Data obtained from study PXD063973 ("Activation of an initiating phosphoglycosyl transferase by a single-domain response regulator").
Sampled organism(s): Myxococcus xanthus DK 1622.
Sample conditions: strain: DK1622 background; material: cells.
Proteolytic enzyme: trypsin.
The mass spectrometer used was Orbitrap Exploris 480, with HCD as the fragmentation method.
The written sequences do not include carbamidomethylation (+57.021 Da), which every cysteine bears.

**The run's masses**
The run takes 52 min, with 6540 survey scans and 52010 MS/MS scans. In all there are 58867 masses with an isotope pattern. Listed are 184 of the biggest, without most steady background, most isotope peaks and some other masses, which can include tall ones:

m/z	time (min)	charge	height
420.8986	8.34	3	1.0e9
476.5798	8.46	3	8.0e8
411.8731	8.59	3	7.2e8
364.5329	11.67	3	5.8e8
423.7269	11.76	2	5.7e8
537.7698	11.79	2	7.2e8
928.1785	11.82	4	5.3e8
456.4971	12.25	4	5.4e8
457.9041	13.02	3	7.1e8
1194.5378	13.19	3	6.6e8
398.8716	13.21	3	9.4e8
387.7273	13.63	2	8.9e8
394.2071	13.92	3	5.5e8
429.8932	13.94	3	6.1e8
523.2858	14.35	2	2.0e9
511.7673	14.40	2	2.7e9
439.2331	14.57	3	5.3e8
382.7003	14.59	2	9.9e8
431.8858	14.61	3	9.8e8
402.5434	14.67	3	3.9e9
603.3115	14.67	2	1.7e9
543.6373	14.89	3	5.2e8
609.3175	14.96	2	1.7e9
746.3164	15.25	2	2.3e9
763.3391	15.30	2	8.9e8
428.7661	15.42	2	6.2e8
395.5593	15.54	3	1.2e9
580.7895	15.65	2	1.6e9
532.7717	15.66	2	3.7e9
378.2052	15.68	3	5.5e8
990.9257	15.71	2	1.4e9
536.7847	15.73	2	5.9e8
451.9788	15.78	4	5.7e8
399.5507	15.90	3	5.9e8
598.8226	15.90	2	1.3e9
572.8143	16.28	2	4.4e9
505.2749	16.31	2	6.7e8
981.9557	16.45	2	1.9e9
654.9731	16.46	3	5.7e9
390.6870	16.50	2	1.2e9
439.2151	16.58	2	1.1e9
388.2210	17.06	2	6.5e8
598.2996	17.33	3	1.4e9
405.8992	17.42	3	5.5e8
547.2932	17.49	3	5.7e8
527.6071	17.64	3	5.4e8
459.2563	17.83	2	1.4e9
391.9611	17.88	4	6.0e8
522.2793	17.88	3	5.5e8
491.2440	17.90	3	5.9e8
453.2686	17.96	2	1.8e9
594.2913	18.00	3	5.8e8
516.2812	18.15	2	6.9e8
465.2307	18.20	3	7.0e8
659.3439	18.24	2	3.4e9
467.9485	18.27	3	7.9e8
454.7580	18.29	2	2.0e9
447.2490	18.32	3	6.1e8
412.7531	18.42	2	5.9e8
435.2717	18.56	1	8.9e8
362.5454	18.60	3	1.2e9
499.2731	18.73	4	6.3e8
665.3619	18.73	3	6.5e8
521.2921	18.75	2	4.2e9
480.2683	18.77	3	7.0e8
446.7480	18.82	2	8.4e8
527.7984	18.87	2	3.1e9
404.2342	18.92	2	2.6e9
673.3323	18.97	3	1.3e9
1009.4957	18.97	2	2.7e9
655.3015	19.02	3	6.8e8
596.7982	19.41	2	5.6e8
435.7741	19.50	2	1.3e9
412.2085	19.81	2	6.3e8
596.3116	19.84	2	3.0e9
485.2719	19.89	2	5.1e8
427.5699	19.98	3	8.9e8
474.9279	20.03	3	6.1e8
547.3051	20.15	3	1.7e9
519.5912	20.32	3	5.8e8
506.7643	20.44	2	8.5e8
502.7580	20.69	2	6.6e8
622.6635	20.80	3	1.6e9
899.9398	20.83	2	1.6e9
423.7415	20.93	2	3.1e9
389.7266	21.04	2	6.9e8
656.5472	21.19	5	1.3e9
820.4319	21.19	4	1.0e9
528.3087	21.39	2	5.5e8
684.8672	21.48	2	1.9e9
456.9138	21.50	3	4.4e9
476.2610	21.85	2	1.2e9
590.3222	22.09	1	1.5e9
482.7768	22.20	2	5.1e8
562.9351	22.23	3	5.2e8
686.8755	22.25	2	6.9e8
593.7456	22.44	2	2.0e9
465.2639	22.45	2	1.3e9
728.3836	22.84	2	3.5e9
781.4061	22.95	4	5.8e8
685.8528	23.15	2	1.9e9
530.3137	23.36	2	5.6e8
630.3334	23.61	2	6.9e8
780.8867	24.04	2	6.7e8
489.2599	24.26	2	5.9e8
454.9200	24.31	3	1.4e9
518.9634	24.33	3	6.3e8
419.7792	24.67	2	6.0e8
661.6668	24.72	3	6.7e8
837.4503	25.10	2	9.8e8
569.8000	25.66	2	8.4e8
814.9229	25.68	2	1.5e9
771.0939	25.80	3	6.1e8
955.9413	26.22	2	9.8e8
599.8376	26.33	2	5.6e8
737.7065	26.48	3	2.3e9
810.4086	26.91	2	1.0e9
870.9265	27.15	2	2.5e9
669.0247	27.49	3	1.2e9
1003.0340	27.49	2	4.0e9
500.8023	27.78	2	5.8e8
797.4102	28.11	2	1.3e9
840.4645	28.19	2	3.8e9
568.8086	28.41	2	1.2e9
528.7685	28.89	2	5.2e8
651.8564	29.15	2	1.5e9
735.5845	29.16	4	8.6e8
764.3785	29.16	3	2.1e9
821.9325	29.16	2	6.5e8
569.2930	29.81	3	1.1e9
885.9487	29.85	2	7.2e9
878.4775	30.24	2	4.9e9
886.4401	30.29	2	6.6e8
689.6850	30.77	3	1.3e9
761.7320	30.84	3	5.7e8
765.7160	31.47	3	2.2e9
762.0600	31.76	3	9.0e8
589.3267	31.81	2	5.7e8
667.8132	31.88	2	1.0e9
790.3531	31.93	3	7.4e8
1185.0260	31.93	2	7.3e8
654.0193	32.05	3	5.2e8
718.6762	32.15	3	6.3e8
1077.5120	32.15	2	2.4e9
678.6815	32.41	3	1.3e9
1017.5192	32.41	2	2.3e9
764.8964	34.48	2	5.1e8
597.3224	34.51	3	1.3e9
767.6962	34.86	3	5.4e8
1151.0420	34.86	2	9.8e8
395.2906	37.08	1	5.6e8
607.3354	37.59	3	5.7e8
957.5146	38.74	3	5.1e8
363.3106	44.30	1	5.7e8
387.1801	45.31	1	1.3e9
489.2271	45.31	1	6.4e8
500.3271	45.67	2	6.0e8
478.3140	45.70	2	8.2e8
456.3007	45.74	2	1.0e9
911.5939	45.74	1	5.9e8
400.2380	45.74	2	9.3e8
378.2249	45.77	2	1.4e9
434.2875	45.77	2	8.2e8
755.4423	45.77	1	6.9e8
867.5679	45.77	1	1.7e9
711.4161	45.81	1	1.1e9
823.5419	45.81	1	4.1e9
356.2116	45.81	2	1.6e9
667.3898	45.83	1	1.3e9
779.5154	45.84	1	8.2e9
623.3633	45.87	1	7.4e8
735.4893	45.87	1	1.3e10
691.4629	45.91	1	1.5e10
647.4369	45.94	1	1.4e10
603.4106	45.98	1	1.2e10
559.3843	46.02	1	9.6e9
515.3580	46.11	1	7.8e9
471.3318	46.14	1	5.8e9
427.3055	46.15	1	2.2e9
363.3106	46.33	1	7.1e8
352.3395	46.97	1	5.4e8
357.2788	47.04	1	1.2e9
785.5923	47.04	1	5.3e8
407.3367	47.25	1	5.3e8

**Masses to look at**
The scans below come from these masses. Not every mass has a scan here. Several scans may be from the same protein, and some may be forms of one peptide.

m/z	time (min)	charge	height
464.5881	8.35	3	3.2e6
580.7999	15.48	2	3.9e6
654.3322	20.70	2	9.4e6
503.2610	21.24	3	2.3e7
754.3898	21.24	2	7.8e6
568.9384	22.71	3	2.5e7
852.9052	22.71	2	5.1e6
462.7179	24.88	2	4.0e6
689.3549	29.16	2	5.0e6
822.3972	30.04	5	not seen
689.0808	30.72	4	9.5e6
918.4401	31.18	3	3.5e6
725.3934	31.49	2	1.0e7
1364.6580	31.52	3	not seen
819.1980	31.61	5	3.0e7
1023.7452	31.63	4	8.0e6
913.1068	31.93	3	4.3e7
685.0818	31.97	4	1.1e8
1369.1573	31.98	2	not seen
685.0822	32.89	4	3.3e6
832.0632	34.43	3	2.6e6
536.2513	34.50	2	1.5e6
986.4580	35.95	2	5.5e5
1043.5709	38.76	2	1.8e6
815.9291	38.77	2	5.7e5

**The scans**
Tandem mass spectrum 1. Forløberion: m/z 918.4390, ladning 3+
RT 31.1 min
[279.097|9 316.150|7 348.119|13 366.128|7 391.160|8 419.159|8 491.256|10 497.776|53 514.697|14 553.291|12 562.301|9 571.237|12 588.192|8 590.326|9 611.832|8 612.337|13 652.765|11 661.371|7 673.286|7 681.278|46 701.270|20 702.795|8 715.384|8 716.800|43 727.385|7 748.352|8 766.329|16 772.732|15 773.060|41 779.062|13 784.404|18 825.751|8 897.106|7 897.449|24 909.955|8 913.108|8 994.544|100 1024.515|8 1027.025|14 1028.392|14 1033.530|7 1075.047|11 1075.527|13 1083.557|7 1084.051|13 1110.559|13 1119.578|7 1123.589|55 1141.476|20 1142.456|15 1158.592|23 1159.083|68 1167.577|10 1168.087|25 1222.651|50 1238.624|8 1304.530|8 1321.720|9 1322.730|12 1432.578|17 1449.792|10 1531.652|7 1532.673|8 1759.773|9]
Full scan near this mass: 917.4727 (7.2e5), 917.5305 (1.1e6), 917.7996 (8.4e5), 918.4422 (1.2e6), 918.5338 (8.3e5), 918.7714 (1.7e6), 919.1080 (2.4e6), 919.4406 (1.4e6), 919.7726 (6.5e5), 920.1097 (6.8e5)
Sequence: MM(ox)GHDLPDDLYGAVVEPLGHVSAASR
Confidence in the match: 0.55
Not ruled out: M(ox)MGHDLPDDLYGAVVEPLGHVSAASR [0.45]
Localization is not certain.
Protein: histidine kinase (MXAN_0612, Q1DEP3)
Interpreted peaks under the best match:
- y5, 491.256
- y10^2+, 497.776
- b9^2+, 514.697
- y11-H2O^2+, 553.291
- y11^2+, 562.301
- b10^2+, 571.237
- b5, 588.192
- y6, 590.326
- y12^2+, 611.832
- b11^2+, 652.765
- y13^2+, 661.371
- b12^2+, 681.278
- b6, 701.270
- b13^2+, 716.800
- y7, 727.385
- b14^2+, 766.329
- y8, 784.404
- y24^3+, 825.751
- precursor-CH4SO^3+, 897.106
- y10, 994.544
- y20^2+, 1027.025
- b9, 1028.392
- y21-NH3^2+, 1075.047
- y21^2+, 1083.557
- y21^2+ isotope, 1084.051
- y11, 1123.589
- b10, 1141.476
- y12, 1222.651
- b11, 1304.530
- y13, 1321.720
- y13 isotope, 1322.730
- b13, 1432.578
- y15, 1449.792
- b14, 1531.652
- b16, 1759.773

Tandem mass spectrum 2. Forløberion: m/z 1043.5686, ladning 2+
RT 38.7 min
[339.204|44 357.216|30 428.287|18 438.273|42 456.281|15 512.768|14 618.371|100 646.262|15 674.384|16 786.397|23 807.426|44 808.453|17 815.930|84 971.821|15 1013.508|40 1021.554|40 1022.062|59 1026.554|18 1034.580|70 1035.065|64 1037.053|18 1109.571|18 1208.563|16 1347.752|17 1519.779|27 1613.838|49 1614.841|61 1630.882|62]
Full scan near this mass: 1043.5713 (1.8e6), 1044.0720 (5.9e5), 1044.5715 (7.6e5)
Sequence: ALATVPGEVMGTLLDVTSRR
Confidence in the match: 0.60
Not ruled out: something unlisted [0.40]
Protein: histidine kinase (MXAN_0612, Q1DEP3), if the peptide is right
Interpreted peaks:
- b4-H2O, 339.204
- b4, 357.216
- a5, 428.287
- b5-H2O, 438.273
- b5, 456.281
- y5, 618.371
- y12^2+, 674.384
- y15-NH3^2+, 807.426
- y15^2+, 815.930
- b11, 1026.554
- precursor-H2O^2+, 1034.580
- precursor-NH3^2+, 1035.065
- b12-H2O, 1109.571
- y12, 1347.752
- y15-NH3, 1613.838
- y15-NH3 isotope, 1614.841
- y15, 1630.882

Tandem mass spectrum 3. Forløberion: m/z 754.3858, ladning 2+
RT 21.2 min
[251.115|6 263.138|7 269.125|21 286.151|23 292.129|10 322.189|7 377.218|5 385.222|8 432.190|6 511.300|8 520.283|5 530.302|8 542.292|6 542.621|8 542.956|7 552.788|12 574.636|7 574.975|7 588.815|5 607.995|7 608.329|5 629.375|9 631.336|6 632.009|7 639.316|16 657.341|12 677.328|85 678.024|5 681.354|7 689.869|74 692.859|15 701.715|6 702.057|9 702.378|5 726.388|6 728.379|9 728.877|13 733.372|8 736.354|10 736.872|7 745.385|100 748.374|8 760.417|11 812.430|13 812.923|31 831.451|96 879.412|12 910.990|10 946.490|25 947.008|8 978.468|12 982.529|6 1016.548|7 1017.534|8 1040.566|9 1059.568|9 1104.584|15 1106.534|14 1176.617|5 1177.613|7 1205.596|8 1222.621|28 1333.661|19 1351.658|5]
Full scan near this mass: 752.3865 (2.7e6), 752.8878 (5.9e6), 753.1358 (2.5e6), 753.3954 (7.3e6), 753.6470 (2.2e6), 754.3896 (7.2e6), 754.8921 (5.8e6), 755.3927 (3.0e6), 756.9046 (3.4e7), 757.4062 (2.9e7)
Sequence: ERYLDAMVQVQR
Confidence in the match: 0.99
Not ruled out: nothing close
Protein: histidine kinase (MXAN_0612, Q1DEP3)
Interpreted peaks:
- b2-NH3, 269.125
- b2, 286.151
- y3-NH3, 385.222
- b3-NH3, 432.190
- y4, 530.302
- y5, 629.375
- b5, 677.328
- y11-NH3^2+, 681.354
- y11^2+, 689.869
- precursor-H2O^2+, 745.385
- b6, 748.374
- y6, 760.417
- y7, 831.451
- b7, 879.412
- y8, 946.490
- b8, 978.468
- y9, 1059.568
- b9, 1106.534
- a10, 1177.613
- b10, 1205.596
- y10, 1222.621
- b11, 1333.661

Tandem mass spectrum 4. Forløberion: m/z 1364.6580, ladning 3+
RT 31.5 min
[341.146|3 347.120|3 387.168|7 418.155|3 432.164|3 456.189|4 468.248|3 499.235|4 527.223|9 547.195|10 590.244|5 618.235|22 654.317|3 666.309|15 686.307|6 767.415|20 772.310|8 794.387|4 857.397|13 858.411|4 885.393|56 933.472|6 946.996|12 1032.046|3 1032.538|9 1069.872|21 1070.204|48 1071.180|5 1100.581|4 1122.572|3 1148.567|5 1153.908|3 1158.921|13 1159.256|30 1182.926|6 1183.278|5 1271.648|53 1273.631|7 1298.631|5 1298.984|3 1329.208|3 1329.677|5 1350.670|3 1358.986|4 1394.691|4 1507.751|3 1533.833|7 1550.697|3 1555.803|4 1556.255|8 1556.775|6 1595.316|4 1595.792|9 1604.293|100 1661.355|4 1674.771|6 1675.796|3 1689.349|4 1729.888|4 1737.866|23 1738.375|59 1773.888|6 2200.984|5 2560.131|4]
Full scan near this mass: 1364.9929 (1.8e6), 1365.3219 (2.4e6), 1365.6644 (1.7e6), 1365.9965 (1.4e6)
Sequence: AEWCAPGIPPNLEDPNMHGLPFDAALRPHQSEQLQR
Confidence in the match: 0.90
Not ruled out: nothing close
Protein: histidine kinase (MXAN_0612, Q1DEP3)
Interpreted peaks:
- int(WC), 347.120
- b3, 387.168
- int(WCA), 418.155
- b4, 547.195
- a5, 590.244
- b5, 618.235
- int(PPNLED), 666.309
- y13^2+, 767.415
- b7, 772.310
- a8, 857.397
- b8, 885.393
- y16^2+, 946.996
- y18^2+, 1032.046
- y19^2+, 1100.581
- y9, 1122.572
- y22^2+, 1271.648
- precursor-NH3^3+, 1358.986
- y13, 1533.833
- b14, 1550.697
- y28-NH3^2+, 1595.792
- y28^2+, 1604.293
- y30^2+, 1689.349
- y31^2+, 1737.866
- y31^2+ isotope, 1738.375

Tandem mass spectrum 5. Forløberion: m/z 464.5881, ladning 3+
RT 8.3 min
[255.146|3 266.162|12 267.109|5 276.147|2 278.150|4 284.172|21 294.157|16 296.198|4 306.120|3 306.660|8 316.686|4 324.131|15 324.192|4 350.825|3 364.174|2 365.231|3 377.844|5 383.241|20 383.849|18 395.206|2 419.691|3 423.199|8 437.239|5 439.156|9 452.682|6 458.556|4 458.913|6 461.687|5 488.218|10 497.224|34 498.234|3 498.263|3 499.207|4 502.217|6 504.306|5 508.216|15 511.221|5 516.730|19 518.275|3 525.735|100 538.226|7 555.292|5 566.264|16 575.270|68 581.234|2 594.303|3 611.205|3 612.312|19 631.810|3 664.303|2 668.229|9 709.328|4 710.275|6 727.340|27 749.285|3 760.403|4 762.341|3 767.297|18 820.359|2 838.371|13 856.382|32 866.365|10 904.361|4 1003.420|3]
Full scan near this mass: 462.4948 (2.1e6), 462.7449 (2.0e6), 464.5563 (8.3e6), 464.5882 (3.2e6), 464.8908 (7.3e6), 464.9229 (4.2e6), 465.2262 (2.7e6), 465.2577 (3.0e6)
Sequence: none found

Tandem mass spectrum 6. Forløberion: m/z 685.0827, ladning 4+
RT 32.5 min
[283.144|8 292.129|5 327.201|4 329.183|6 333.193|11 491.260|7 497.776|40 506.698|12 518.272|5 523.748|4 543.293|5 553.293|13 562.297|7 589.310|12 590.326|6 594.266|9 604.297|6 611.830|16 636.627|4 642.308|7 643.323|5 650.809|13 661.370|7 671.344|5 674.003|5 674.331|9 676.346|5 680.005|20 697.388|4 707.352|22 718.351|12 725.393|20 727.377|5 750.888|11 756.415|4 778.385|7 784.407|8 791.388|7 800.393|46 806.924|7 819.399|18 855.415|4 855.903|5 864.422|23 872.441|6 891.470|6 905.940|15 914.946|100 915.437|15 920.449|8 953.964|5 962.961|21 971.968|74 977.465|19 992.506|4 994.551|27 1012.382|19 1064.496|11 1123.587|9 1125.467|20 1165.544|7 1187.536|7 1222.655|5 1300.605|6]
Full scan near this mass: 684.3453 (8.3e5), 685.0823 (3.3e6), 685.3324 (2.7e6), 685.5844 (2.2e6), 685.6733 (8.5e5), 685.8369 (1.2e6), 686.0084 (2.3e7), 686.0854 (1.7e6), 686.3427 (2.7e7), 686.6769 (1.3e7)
Sequence: MMGHDLPDDLYGAVVEPLGHVSAASR
Confidence in the match: 0.90
Not ruled out: nothing close
Protein: histidine kinase (MXAN_0612, Q1DEP3)
Interpreted peaks:
- int(YGA), 292.129
- int(GAVV), 327.201
- int(VSAA), 329.183
- y3, 333.193
- y5, 491.260
- y10^2+, 497.776
- b9^2+, 506.698
- y11-H2O^2+, 553.293
- y11^2+, 562.297
- y6, 590.326
- y12^2+, 611.830
- y13^2+, 661.370
- y15^2+, 725.393
- y7, 727.377
- y8, 784.407
- y16^2+, 806.924
- b18^2+, 977.465
- y10, 994.551
- b9, 1012.382
- y11, 1123.587
- b10, 1125.467
- y12, 1222.655

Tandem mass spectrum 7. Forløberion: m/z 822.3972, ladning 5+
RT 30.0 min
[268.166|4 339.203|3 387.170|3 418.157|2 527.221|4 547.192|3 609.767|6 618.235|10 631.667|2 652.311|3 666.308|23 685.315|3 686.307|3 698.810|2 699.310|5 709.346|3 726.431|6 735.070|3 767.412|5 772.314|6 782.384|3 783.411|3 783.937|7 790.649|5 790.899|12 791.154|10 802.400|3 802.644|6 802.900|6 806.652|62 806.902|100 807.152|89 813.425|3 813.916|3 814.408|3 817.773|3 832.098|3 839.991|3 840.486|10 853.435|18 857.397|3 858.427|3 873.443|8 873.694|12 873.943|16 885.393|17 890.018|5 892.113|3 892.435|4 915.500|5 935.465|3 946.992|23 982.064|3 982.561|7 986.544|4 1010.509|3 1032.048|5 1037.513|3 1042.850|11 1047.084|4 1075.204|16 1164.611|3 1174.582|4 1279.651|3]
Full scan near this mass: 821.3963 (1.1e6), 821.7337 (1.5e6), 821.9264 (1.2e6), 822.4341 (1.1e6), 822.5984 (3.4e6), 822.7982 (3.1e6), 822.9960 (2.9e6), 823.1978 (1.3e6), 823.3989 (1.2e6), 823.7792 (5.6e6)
Compared with scan 4, the neutral mass is about 16.00 Da heavier. Shared peaks include scan 4's b3, b4, b5, b7, b8, y13^2+, y16^2+ and y18^2+. Moved by the same mass, divided by the ion's charge: scan 4's y22^2+ to 1279.651.
Sequence: AEWCAPGIPPNLEDPNM(ox)HGLPFDAALRPHQSEQLQR
Confidence in the match: 0.90
Not ruled out: nothing close
Protein: histidine kinase (MXAN_0612, Q1DEP3)
Interpreted peaks:
- int(PGI), 268.166
- int(APGI), 339.203
- b3, 387.170
- int(WCA), 418.157
- b4, 547.192
- b5, 618.235
- y16^3+, 631.667
- int(PNM(ox)HGL), 666.308
- y13^2+, 767.412
- b7, 772.314
- y34^5+, 782.384
- y22^3+, 853.435
- b8, 885.393
- y16^2+, 946.992
- y26^3+, 1010.509
- y18^2+, 1032.048
- y27^3+, 1042.850
- y28^3+, 1075.204
- y22^2+, 1279.651

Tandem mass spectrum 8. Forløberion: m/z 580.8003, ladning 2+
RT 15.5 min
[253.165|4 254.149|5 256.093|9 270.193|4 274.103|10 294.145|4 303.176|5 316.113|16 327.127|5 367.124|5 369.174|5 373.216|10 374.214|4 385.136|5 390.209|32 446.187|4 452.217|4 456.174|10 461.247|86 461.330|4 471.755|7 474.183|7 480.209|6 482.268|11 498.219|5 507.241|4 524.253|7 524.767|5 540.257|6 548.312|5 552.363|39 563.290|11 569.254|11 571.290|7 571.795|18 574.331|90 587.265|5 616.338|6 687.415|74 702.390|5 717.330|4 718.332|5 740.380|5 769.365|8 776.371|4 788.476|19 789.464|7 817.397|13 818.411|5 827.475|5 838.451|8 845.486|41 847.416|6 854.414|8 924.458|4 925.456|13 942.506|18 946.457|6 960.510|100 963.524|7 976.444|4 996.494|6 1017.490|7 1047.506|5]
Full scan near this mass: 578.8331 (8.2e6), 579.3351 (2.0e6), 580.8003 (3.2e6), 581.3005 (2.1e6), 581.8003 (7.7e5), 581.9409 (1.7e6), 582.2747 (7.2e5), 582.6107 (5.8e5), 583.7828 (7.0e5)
Sequence: AEDGTLLASQR
Confidence in the match: 0.99
Not ruled out: nothing close
Protein: histidine kinase (MXAN_0612, Q1DEP3)
Interpreted peaks:
- int(DGT-H2O), 256.093
- int(DGT), 274.103
- y2, 303.176
- b3, 316.113
- y3, 390.209
- a5, 446.187
- b5-H2O, 456.174
- y4, 461.247
- y9-H2O^2+, 471.755
- b5, 474.183
- b6-H2O, 569.254
- precursor-H2O^2+, 571.795
- y5, 574.331
- b6, 587.265
- y6, 687.415
- y8-H2O, 827.475
- y8, 845.486
- y9-H2O, 942.506
- y9, 960.510

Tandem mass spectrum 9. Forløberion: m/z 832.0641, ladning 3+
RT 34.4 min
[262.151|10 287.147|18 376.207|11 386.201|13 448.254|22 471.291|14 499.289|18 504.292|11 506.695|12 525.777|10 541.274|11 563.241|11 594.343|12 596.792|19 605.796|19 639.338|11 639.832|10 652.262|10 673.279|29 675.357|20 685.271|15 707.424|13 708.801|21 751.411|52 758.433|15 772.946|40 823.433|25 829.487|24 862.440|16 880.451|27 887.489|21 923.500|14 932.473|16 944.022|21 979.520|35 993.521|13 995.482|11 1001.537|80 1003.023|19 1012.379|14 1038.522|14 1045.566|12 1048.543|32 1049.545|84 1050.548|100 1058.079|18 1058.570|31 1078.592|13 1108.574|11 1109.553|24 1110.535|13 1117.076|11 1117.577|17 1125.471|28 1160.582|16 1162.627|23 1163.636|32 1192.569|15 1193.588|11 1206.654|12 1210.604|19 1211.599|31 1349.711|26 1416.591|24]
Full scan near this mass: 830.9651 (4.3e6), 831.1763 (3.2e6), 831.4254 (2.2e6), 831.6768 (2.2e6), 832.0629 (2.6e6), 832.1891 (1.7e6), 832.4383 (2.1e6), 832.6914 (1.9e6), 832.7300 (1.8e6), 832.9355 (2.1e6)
Compared with scan 6, the neutral mass is about 243.13 Da lighter. Recurring here: that scan's b9, b9^2+ and b10. Shifted by that mass, divided by the ion's charge: scan 6's y8 to 541.274 (y6 here), y10 to 751.411 (y8 here), y10^2+ to 376.207 (y8^2+ here), y11 to 880.451 (y9 here), y12 to 979.520 (y10 here).
Sequence: MMGHDLPDDLYGAVVEPLGHVSAA
Confidence in the match: 0.90
Not ruled out: nothing close
Protein: histidine kinase (MXAN_0612, Q1DEP3)
Interpreted peaks:
- y8^2+, 376.207
- int(PLGHV), 504.292
- b9^2+, 506.695
- y6, 541.274
- b10^2+, 563.241
- b12^2+, 673.279
- b6, 685.271
- b13^2+, 708.801
- y8, 751.411
- y9-H2O, 862.440
- y9, 880.451
- y10, 979.520
- b9, 1012.379
- y11, 1078.592
- b10, 1125.471
- y13, 1206.654
- b13, 1416.591

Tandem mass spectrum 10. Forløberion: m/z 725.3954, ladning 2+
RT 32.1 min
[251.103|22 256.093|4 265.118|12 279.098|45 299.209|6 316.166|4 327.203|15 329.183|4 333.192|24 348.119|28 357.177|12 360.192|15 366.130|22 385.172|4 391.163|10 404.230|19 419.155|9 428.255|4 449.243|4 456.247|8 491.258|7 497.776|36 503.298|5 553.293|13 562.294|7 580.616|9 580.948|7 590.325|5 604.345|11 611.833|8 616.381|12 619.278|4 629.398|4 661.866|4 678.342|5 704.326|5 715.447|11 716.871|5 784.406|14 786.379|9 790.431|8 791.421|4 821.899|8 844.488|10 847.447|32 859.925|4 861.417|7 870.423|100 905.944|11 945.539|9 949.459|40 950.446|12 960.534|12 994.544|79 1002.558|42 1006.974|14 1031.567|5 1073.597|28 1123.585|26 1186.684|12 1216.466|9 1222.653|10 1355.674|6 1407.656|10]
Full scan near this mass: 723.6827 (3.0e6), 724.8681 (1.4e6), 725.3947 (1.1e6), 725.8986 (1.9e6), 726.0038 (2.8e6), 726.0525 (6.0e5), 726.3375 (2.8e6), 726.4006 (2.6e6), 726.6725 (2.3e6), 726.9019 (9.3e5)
Compared with scan 6, this peptide measures about 1287.53 Da lighter. Shared peaks include scan 6's y6, y8, y10, y10^2+, y11, y11^2+, y12 and y12^2+.
Sequence: GAVVEPLGHVSAASR
Confidence in the match: 0.99
Not ruled out: nothing close
Protein: histidine kinase (MXAN_0612, Q1DEP3)
Interpreted peaks:
- a4, 299.209
- y3-NH3, 316.166
- b4, 327.203
- int(VSAA), 329.183
- y3, 333.192
- y4, 404.230
- y9^2+, 449.243
- b5, 456.247
- y5, 491.258
- y10^2+, 497.776
- b6, 553.293
- y11^2+, 562.294
- y6, 590.325
- y12^2+, 611.833
- precursor-NH3^2+, 716.871
- y8, 784.406
- y10, 994.544
- y11, 1123.585
- y12, 1222.653

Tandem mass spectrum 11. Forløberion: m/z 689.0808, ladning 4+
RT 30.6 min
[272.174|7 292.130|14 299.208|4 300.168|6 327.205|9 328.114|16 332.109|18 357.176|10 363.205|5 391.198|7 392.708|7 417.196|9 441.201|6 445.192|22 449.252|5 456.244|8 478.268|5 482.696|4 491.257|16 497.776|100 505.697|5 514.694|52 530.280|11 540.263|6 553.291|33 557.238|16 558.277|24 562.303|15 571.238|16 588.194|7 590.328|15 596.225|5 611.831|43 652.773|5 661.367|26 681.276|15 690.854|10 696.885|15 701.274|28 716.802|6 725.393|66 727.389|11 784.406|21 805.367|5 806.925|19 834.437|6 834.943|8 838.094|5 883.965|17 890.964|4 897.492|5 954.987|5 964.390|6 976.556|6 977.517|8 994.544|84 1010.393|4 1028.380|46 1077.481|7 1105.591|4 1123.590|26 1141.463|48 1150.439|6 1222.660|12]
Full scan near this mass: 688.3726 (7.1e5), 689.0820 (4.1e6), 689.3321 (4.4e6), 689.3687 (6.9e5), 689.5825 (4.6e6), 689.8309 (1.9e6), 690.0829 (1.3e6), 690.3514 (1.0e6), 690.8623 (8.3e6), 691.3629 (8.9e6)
Relative to scan 6, the neutral mass is about 15.99 Da heavier. Recurring here: scan 6's y10^2+, y11, y11^2+, y12, y12^2+, y13^2+, y15^2+ and y16^2+. Moved by the same mass, divided by the ion's charge: that scan's b9 to 1028.380, b9^2+ to 514.694, b10 to 1141.463.
Sequence: M(ox)MGHDLPDDLYGAVVEPLGHVSAASR
Confidence in the match: 0.55
Not ruled out: MM(ox)GHDLPDDLYGAVVEPLGHVSAASR [0.45]
Localization is not certain.
Protein: histidine kinase (MXAN_0612, Q1DEP3)
Interpreted peaks under the best match:
- int(YGA), 292.130
- int(GAVV), 327.205
- int(PDD), 328.114
- int(YGAV), 391.198
- y8^2+, 392.708
- int(DLPD), 441.201
- y9^2+, 449.252
- y5, 491.257
- y10^2+, 497.776
- b9-H2O^2+, 505.697
- b9^2+, 514.694
- y11-H2O^2+, 553.291
- y11^2+, 562.303
- b10^2+, 571.238
- b5, 588.194
- y6, 590.328
- y12^2+, 611.831
- b11^2+, 652.773
- y13^2+, 661.367
- b12^2+, 681.276
- y14^2+, 696.885
- b6, 701.274
- b13^2+, 716.802
- y15^2+, 725.393
- y7, 727.389
- y8, 784.406
- y16^2+, 806.925
- y9, 897.492
- b9-CH4SO, 964.390
- y10-NH3, 977.517
- y10, 994.544
- b9, 1028.380
- y11-H2O, 1105.591
- y11, 1123.590
- b10, 1141.463
- y12, 1222.660

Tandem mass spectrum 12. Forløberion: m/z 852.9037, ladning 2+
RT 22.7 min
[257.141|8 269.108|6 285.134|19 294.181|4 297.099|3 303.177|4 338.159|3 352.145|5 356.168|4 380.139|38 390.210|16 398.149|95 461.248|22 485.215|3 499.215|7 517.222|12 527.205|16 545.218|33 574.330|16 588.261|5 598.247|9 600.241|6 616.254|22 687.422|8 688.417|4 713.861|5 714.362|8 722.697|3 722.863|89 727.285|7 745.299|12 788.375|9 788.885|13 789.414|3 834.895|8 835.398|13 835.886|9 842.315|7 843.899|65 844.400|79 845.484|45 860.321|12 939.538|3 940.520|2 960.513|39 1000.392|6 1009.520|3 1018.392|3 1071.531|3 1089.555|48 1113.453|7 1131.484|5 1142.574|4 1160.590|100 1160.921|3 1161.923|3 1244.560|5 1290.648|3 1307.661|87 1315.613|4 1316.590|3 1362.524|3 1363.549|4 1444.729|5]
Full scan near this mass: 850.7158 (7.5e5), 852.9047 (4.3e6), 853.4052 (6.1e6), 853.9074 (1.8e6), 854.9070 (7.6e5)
Compared with scan 8, this peptide measures about 544.21 Da heavier. The peaks in common include scan 8's y2, y3, y4, y5, y6, y8 and y9. Shifted by that mass: scan 8's b3 to 860.321 (b7 here), b5 to 1018.392 (b9 here), b6 to 1131.484 (b10 here).
Sequence: EMHFAEDGTLLASQR
Confidence in the match: 0.99
Not ruled out: nothing close
Protein: histidine kinase (MXAN_0612, Q1DEP3)
Interpreted peaks:
- int(HF-CO), 257.141
- int(MH), 269.108
- int(HF), 285.134
- y2, 303.177
- b3-H2O, 380.139
- y3, 390.210
- b3, 398.149
- y4, 461.248
- int(HFAE), 485.215
- a4, 517.222
- b4-H2O, 527.205
- b4, 545.218
- y5, 574.330
- a5, 588.261
- b5-H2O, 598.247
- b5, 616.254
- y6, 687.422
- y13-H2O^2+, 713.861
- y13-H2O^2+ isotope, 714.362
- y13^2+, 722.863
- b6-H2O, 727.285
- b6, 745.299
- y14^2+, 788.375
- b7-H2O, 842.315
- precursor-H2O^2+, 843.899
- precursor-NH3^2+, 844.400
- y8, 845.484
- b7, 860.321
- y9, 960.513
- b9-H2O, 1000.392
- b9, 1018.392
- y10, 1089.555
- b10, 1131.484
- y11-H2O, 1142.574
- y11, 1160.590
- b11, 1244.560
- y12, 1307.661
- y13, 1444.729

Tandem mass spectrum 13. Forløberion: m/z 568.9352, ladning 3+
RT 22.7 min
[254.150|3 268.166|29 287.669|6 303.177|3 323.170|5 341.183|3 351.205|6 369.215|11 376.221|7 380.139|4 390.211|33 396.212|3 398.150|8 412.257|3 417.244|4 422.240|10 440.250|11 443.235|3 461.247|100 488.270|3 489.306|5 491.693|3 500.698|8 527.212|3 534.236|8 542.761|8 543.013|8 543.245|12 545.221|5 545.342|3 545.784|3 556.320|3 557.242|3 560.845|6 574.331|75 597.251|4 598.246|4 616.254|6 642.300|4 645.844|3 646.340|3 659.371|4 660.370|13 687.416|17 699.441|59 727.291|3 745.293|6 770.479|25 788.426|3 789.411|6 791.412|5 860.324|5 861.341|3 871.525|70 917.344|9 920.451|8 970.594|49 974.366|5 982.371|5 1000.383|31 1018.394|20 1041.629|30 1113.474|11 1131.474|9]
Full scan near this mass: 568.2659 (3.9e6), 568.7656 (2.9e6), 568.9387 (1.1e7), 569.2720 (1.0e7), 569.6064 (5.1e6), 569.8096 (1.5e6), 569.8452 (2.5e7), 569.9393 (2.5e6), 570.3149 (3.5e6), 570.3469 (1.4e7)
The same neutral mass as scan 12, at another charge and at about the same time. The peaks in common include that scan's b7, b9, b10, y2, y3, y4, y5 and y6.
Sequence: EMHFAEDGTLLASQR
Confidence in the match: 0.90
Not ruled out: nothing close
Protein: histidine kinase (MXAN_0612, Q1DEP3)
Interpreted peaks:
- y5^2+, 287.669
- y2, 303.177
- b3-H2O, 380.139
- y3, 390.211
- b3, 398.150
- y4-H2O, 443.235
- y4, 461.247
- b9-H2O^2+, 500.698
- b4-H2O, 527.212
- b4, 545.221
- y5-H2O, 556.320
- b10-H2O^2+, 557.242
- y5, 574.331
- b5-H2O, 598.246
- b5, 616.254
- y6, 687.416
- b6-H2O, 727.291
- b6, 745.293
- b7, 860.324
- b8, 917.344
- b9-H2O, 1000.383
- b9, 1018.394
- b10-H2O, 1113.474
- b10, 1131.474

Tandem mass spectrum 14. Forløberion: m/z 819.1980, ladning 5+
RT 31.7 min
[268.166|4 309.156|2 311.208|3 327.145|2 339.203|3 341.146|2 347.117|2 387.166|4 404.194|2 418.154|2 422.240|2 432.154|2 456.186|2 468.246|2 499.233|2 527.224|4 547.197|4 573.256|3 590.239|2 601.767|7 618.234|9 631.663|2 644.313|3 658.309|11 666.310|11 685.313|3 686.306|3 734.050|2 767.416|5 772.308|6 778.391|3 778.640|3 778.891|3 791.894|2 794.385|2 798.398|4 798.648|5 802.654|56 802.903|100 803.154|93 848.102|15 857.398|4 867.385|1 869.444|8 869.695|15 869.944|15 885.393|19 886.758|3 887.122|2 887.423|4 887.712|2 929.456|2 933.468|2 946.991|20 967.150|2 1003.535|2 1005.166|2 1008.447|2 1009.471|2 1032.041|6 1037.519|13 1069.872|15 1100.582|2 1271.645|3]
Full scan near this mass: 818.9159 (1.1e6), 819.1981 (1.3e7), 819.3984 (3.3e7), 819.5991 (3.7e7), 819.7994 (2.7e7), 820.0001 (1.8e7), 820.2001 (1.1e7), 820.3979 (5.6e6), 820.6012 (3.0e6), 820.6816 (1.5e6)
Same neutral mass as scan 4, in a different charge state and at about the same time. Shared peaks include that scan's b5, b7, b8, y13^2+, y16^2+, y18^2+, y19^2+ and y22^2+.
Sequence: AEWCAPGIPPNLEDPNMHGLPFDAALRPHQSEQLQR
Confidence in the match: 0.90
Not ruled out: nothing close
Protein: histidine kinase (MXAN_0612, Q1DEP3)
Interpreted peaks:
- int(PGI), 268.166
- int(PPN), 309.156
- int(APGI), 339.203
- b3, 387.166
- int(WCA), 418.154
- int(IPPN), 422.240
- b4, 547.197
- a5, 590.239
- b5, 618.234
- y16^3+, 631.663
- int(PPNLED), 666.310
- y19^3+, 734.050
- y13^2+, 767.416
- b7, 772.308
- y22^3+, 848.102
- a8, 857.398
- b8-H2O, 867.385
- b8, 885.393
- y24^3+, 929.456
- y16^2+, 946.991
- y25^3+, 967.150
- y17^2+, 1003.535
- y26^3+, 1005.166
- y18^2+, 1032.041
- y27^3+, 1037.519
- y28^3+, 1069.872
- y19^2+, 1100.582
- y22^2+, 1271.645

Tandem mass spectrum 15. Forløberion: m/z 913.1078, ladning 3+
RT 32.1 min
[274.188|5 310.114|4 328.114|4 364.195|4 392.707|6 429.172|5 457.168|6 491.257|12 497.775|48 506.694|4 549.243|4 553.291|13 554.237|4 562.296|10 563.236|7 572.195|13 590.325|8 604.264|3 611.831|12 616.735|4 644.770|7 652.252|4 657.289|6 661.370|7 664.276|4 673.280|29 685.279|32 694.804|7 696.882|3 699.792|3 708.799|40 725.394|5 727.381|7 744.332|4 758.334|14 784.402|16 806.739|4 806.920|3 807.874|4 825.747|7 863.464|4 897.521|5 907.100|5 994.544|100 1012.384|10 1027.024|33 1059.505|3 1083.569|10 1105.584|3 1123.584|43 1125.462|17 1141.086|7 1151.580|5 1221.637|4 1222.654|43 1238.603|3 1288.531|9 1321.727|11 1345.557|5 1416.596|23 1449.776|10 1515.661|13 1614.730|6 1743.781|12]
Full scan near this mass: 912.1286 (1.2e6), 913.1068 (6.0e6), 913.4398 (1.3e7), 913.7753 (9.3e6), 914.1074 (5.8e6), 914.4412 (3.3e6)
Same neutral mass as scan 6, at another charge and at about the same time. Shared peaks include that scan's y10^2+, y11, y11^2+, y12, y12^2+, y13^2+, y15^2+ and y16^2+.
Sequence: MMGHDLPDDLYGAVVEPLGHVSAASR
Confidence in the match: 0.99
Not ruled out: nothing close
Protein: histidine kinase (MXAN_0612, Q1DEP3)
Interpreted peaks:
- int(GHD), 310.114
- int(PDD), 328.114
- y7^2+, 364.195
- y8^2+, 392.707
- a4, 429.172
- b4, 457.168
- y5, 491.257
- y10^2+, 497.775
- b9^2+, 506.694
- y11-H2O^2+, 553.291
- b10-H2O^2+, 554.237
- y11^2+, 562.296
- b10^2+, 563.236
- b5, 572.195
- y6, 590.325
- int(PDDLY), 604.264
- y12^2+, 611.831
- b11^2+, 644.770
- a6, 657.289
- y13^2+, 661.370
- b12-H2O^2+, 664.276
- b12^2+, 673.280
- b6, 685.279
- y14^2+, 696.882
- b13-H2O^2+, 699.792
- b13^2+, 708.799
- y15^2+, 725.394
- y7, 727.381
- b14^2+, 758.334
- y8, 784.402
- y23^3+, 806.739
- y16^2+, 806.920
- b15^2+, 807.874
- y24^3+, 825.747
- y17^2+, 863.464
- precursor-H2O^3+, 907.100
- y10, 994.544
- b9, 1012.384
- y20^2+, 1027.024
- y21^2+, 1083.569
- y11-H2O, 1105.584
- y11, 1123.584
- b10, 1125.462
- y22^2+, 1141.086
- y12, 1222.654
- b11, 1288.531
- y13, 1321.727
- b12, 1345.557
- b13, 1416.596
- y15, 1449.776
- b14, 1515.661
- b15, 1614.730
- b16, 1743.781

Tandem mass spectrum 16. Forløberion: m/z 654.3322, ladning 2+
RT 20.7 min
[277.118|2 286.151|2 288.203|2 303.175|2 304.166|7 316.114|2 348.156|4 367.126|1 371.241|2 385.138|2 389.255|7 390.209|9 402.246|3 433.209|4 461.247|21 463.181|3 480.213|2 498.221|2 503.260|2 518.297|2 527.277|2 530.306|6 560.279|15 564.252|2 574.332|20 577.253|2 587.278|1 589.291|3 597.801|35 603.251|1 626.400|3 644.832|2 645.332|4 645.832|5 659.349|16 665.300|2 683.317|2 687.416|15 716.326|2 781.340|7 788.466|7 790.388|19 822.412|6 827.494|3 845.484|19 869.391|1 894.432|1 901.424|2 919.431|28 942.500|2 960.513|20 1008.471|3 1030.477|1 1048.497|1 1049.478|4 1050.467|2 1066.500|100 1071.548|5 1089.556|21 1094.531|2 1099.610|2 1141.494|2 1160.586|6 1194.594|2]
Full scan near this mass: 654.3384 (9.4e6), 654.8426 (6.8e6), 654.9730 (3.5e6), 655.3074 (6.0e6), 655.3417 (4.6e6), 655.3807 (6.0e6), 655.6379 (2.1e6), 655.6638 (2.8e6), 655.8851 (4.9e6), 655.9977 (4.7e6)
Compared with scan 8, the neutral mass is about 147.06 Da heavier. The peaks in common include scan 8's y2, y3, y4, y5, y6, y8 and y9. Shifted by that mass: that scan's b3 to 463.181 (b4 here).
Sequence: FAEDGTLLASQR
Confidence in the match: 0.99
Not ruled out: nothing close
Protein: histidine kinase (MXAN_0612, Q1DEP3)
Interpreted peaks:
- y2-NH3, 286.151
- y2, 303.175
- int(AED), 316.114
- b3, 348.156
- y3, 390.209
- y4, 461.247
- b4, 463.181
- y5, 574.332
- precursor-H2O^2+, 645.332
- precursor-H2O^2+ isotope, 645.832
- y6, 687.416
- b7-H2O, 716.326
- y7, 788.466
- y8, 845.484
- y9-H2O, 942.500
- y9, 960.513
- y10-H2O, 1071.548
- y10, 1089.556
- y11, 1160.586

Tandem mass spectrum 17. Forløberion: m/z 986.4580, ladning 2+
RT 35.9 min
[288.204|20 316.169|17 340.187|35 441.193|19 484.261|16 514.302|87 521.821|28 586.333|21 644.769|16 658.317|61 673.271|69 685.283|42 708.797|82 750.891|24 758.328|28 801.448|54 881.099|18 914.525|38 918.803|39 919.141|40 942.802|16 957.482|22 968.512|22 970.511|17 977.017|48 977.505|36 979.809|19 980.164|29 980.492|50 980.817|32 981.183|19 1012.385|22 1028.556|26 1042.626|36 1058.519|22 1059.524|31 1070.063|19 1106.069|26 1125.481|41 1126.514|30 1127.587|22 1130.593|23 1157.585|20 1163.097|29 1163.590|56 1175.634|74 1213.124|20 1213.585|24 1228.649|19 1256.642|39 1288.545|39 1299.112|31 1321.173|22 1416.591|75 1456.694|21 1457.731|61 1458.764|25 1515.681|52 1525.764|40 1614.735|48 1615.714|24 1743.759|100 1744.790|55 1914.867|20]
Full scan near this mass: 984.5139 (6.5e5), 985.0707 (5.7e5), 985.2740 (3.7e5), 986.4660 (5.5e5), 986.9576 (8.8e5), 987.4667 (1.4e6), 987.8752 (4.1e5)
Relative to scan 9, the neutral mass is about 522.27 Da lighter. Shared peaks include scan 9's b6, b9, b10, b12^2+, b13 and b13^2+.
Sequence: MMGHDLPDDLYGAVVEPL
Confidence in the match: 0.99
Not ruled out: nothing close
Protein: histidine kinase (MXAN_0612, Q1DEP3)
Interpreted peaks:
- y3-H2O, 340.187
- b11^2+, 644.769
- b12^2+, 673.271
- b6, 685.283
- b13^2+, 708.797
- b14^2+, 758.328
- b9, 1012.385
- b10, 1125.481
- b11, 1288.545
- b13, 1416.591
- b14, 1515.681
- b15, 1614.735
- b16, 1743.759

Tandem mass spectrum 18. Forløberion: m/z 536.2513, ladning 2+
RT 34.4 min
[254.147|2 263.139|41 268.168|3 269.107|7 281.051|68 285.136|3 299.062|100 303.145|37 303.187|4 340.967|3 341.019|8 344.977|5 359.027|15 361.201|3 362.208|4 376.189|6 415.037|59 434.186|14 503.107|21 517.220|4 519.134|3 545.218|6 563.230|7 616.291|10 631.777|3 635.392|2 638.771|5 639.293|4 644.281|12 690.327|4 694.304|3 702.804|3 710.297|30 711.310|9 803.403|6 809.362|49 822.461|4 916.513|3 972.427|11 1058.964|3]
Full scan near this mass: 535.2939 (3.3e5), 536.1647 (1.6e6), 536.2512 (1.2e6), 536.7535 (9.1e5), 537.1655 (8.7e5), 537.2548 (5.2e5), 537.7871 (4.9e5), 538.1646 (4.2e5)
Sequence: VYVFEMHF
Confidence in the match: 0.99
Not ruled out: nothing close
Protein: histidine kinase (MXAN_0612, Q1DEP3)
Interpreted peaks:
- b2, 263.139
- y2-H2O, 285.136
- y2, 303.145
- b3, 362.208
- int(VFE), 376.189
- y3, 434.186
- y4-H2O, 545.218
- y4, 563.230
- y5, 710.297
- y6, 809.362
- y7, 972.427

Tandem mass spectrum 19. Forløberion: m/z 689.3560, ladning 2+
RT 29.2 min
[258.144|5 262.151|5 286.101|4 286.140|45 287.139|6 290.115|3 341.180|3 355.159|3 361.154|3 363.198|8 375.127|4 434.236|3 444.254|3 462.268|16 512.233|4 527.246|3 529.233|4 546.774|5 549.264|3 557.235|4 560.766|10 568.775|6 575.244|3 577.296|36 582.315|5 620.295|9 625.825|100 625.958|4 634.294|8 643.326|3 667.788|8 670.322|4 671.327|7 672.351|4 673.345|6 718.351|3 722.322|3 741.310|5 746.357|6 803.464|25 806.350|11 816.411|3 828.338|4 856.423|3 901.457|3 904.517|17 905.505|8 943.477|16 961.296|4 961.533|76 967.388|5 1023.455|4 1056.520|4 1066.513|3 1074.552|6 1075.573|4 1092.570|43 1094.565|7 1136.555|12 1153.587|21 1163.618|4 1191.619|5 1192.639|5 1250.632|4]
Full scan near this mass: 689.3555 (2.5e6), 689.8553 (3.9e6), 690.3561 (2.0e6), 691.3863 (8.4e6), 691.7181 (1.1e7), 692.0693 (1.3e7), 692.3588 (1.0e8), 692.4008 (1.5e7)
Sequence: GEVMGTLLDVTSR
Confidence in the match: 0.99
Not ruled out: nothing close
Protein: histidine kinase (MXAN_0612, Q1DEP3)
Interpreted peaks:
- a3, 258.144
- y2, 262.151
- b3, 286.140
- int(MGT), 290.115
- y3, 363.198
- y4-H2O, 444.254
- y4, 462.268
- b6-H2O, 557.235
- b6, 575.244
- y5, 577.296
- b7-H2O, 670.322
- y6-NH3, 673.345
- y7, 803.464
- y8, 904.517
- y9, 961.533
- y10-H2O, 1074.552
- y10, 1092.570

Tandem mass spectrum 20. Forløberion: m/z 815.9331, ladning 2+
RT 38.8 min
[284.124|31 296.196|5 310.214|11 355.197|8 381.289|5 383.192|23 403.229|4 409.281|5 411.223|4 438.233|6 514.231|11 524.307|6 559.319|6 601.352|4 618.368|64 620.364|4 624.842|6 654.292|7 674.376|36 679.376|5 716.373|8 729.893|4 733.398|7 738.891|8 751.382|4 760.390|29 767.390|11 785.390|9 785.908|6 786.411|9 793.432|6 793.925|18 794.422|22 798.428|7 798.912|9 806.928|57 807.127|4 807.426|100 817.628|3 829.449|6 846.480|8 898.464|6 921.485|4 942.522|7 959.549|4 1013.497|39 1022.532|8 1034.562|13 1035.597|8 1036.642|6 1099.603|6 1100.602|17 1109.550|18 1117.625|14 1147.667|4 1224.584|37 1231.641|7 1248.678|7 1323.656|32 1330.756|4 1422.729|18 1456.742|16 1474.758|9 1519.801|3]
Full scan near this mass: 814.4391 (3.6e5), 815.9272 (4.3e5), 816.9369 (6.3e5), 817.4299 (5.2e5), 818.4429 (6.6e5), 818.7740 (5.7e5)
Sequence: PGEVMGTLLDVTSRR
Confidence in the match: 0.99
Not ruled out: nothing close
Protein: histidine kinase (MXAN_0612, Q1DEP3)
Interpreted peaks:
- b3, 284.124
- a4, 355.197
- b4, 383.192
- b5, 514.231
- y10^2+, 559.319
- y5-NH3, 601.352
- y5, 618.368
- y11^2+, 624.842
- b7-H2O, 654.292
- y12^2+, 674.376
- y6-NH3, 716.373
- y13-H2O^2+, 729.893
- y6, 733.398
- y13^2+, 738.891
- b8-H2O, 767.390
- b8, 785.390
- precursor-H2O^2+, 806.928
- precursor-NH3^2+, 807.426
- y7-NH3, 829.449
- y7, 846.480
- b9, 898.464
- y8-NH3, 942.522
- y8, 959.549
- b10, 1013.497
- y10-H2O, 1099.603
- y10-NH3, 1100.602
- y10, 1117.625
- y11-NH3, 1231.641
- y11, 1248.678
- b14, 1456.742

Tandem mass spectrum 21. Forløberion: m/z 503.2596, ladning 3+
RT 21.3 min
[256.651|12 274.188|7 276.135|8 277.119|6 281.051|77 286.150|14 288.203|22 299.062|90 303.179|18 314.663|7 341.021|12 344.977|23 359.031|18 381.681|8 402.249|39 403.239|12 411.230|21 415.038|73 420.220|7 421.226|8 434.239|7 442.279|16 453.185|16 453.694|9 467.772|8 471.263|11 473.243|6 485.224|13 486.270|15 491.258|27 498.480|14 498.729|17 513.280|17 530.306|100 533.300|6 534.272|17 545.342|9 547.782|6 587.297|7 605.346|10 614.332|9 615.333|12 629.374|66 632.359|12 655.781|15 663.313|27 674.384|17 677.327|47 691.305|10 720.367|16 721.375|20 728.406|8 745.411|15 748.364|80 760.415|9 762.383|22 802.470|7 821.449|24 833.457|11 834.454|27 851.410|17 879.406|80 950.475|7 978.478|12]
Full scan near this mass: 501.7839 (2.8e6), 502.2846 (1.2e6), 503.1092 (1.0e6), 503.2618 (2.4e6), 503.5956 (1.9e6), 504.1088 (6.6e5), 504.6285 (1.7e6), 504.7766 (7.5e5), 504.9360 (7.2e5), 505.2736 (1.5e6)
Same neutral mass as scan 3, in a different charge state and at about the same time. The peaks in common include that scan's b2, b5, b6, b7, b8, y4, y5 and y6.
Sequence: ERYLDAMVQVQR
Confidence in the match: 0.99
Not ruled out: nothing close
Protein: histidine kinase (MXAN_0612, Q1DEP3)
Interpreted peaks:
- b2, 286.150
- y2, 303.179
- y3, 402.249
- y4-NH3, 513.280
- y4, 530.306
- y5, 629.374
- b5, 677.327
- a6, 720.367
- b6, 748.364
- y6, 760.415
- a7, 851.410
- b7, 879.406
- a8, 950.475
- b8, 978.478

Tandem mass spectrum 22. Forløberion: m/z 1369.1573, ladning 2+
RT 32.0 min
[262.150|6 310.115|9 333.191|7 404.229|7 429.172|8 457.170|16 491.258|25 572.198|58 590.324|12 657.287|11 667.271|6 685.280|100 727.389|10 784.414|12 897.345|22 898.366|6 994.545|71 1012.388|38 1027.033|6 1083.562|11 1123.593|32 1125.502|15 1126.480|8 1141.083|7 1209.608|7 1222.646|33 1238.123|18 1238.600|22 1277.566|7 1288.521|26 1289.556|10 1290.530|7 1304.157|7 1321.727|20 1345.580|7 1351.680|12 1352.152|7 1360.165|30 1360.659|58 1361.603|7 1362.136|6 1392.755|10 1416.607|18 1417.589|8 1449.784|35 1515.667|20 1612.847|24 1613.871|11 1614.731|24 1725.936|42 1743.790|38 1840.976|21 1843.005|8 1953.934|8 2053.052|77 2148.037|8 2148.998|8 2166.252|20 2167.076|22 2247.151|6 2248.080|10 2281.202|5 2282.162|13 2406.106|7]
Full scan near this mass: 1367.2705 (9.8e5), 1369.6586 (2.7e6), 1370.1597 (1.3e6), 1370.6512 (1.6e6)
The same neutral mass as scan 15, at another charge and at about the same time. Shared peaks include scan 15's y10, y11, y12, y13, y15, y20^2+, y21^2+ and y22^2+.
Sequence: MMGHDLPDDLYGAVVEPLGHVSAASR
Confidence in the match: 0.99
Not ruled out: nothing close
Protein: histidine kinase (MXAN_0612, Q1DEP3)
Interpreted peaks:
- y2, 262.150
- int(GHD), 310.115
- y3, 333.191
- y4, 404.229
- a4, 429.172
- b4, 457.170
- y5, 491.258
- b5, 572.198
- y6, 590.324
- a6, 657.287
- b6-H2O, 667.271
- b6, 685.280
- y7, 727.389
- y8, 784.414
- b8, 897.345
- y10, 994.545
- b9, 1012.388
- y20^2+, 1027.033
- y21^2+, 1083.562
- y11, 1123.593
- y22^2+, 1141.083
- y23^2+, 1209.608
- y12, 1222.646
- y24^2+, 1238.123
- b24^2+, 1238.600
- b11, 1288.521
- y13, 1321.727
- b12, 1345.580
- precursor-H2O^2+, 1360.165
- precursor-NH3^2+, 1360.659
- y14, 1392.755
- b13, 1416.607
- y15, 1449.784
- b14, 1515.667
- y16, 1612.847
- b15, 1614.731
- y17, 1725.936
- b16, 1743.790
- y18, 1840.976
- b18, 1953.934
- y20, 2053.052

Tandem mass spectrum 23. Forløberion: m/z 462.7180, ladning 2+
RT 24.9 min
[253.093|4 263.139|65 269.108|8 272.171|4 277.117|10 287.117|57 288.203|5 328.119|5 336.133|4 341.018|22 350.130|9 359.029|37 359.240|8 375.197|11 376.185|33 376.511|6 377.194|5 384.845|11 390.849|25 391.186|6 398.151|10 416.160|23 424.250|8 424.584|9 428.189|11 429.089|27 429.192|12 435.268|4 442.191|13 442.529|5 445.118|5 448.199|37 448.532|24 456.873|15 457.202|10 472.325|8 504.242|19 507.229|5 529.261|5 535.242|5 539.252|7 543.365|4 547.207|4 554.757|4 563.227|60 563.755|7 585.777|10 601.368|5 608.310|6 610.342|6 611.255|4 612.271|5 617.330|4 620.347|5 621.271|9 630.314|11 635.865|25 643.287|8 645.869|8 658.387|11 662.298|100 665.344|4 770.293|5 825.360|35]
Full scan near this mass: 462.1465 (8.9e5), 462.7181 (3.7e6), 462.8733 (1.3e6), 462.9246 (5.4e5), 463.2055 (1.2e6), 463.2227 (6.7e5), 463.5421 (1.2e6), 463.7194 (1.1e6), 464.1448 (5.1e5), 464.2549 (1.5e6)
Against scan 18, this peptide measures about 147.07 Da lighter. The peaks in common include that scan's b2. Shifted by that mass: that scan's y3 to 287.117 (y2 here), y4 to 416.160 (y3 here), y5 to 563.227 (y4 here), y6 to 662.298 (y5 here), y7 to 825.360 (y6 here).
Sequence: VYVFEMH
Confidence in the match: 0.99
Not ruled out: nothing close
Protein: histidine kinase (MXAN_0612, Q1DEP3)
Interpreted peaks:
- b2, 263.139
- y2-H2O, 269.108
- y2, 287.117
- int(VFE), 376.185
- y3-H2O, 398.151
- y3, 416.160
- int(VFEM), 507.229
- int(YVFE), 539.252
- y4, 563.227
- y5, 662.298
- y6, 825.360

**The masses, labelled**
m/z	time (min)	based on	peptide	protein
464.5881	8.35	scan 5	unlabelled	-
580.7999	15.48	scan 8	AEDGTLLASQR	histidine kinase (Q1DEP3)
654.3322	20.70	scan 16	FAEDGTLLASQR	histidine kinase (Q1DEP3)
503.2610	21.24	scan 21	ERYLDAMVQVQR	histidine kinase (Q1DEP3)
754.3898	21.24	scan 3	ERYLDAMVQVQR	histidine kinase (Q1DEP3)
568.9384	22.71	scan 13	EMHFAEDGTLLASQR	histidine kinase (Q1DEP3)
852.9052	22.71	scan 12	EMHFAEDGTLLASQR	histidine kinase (Q1DEP3)
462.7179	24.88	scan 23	VYVFEMH	histidine kinase (Q1DEP3)
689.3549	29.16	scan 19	GEVMGTLLDVTSR	histidine kinase (Q1DEP3)
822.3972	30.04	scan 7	AEWCAPGIPPNLEDPNM(ox)HGLPFDAALRPHQSEQLQR	histidine kinase (Q1DEP3)
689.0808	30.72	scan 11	M(ox)MGHDLPDDLYGAVVEPLGHVSAASR (site uncertain)	histidine kinase (Q1DEP3)
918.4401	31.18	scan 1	MM(ox)GHDLPDDLYGAVVEPLGHVSAASR (site uncertain)	histidine kinase (Q1DEP3)
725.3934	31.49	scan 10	GAVVEPLGHVSAASR	histidine kinase (Q1DEP3)
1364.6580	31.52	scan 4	AEWCAPGIPPNLEDPNMHGLPFDAALRPHQSEQLQR	histidine kinase (Q1DEP3)
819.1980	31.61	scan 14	AEWCAPGIPPNLEDPNMHGLPFDAALRPHQSEQLQR	histidine kinase (Q1DEP3)
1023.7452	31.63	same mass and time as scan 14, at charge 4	AEWCAPGIPPNLEDPNMHGLPFDAALRPHQSEQLQR	histidine kinase (Q1DEP3)
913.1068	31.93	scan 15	MMGHDLPDDLYGAVVEPLGHVSAASR	histidine kinase (Q1DEP3)
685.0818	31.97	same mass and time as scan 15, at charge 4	MMGHDLPDDLYGAVVEPLGHVSAASR	histidine kinase (Q1DEP3)
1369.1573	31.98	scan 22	MMGHDLPDDLYGAVVEPLGHVSAASR	histidine kinase (Q1DEP3)
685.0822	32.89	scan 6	MMGHDLPDDLYGAVVEPLGHVSAASR	histidine kinase (Q1DEP3)
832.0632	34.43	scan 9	MMGHDLPDDLYGAVVEPLGHVSAA	histidine kinase (Q1DEP3)
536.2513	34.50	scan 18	VYVFEMHF	histidine kinase (Q1DEP3)
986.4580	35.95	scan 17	MMGHDLPDDLYGAVVEPL	histidine kinase (Q1DEP3)
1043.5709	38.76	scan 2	ALATVPGEVMGTLLDVTSRR (uncertain)	histidine kinase (Q1DEP3), if the peptide is right
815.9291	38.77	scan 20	PGEVMGTLLDVTSRR	histidine kinase (Q1DEP3)

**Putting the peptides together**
- Scans 1, 3, 4, 6, 7, 8, 9, 10, 11, 12, 13, 14, 15, 16, 17, 18, 19, 20, 21, 22 and 23: 13 peptides of histidine kinase (MXAN_0612, Q1DEP3). These scans cover residues 145-159, 169-180 and 182-262 of its 723 residues. Scan 2 may belong here too.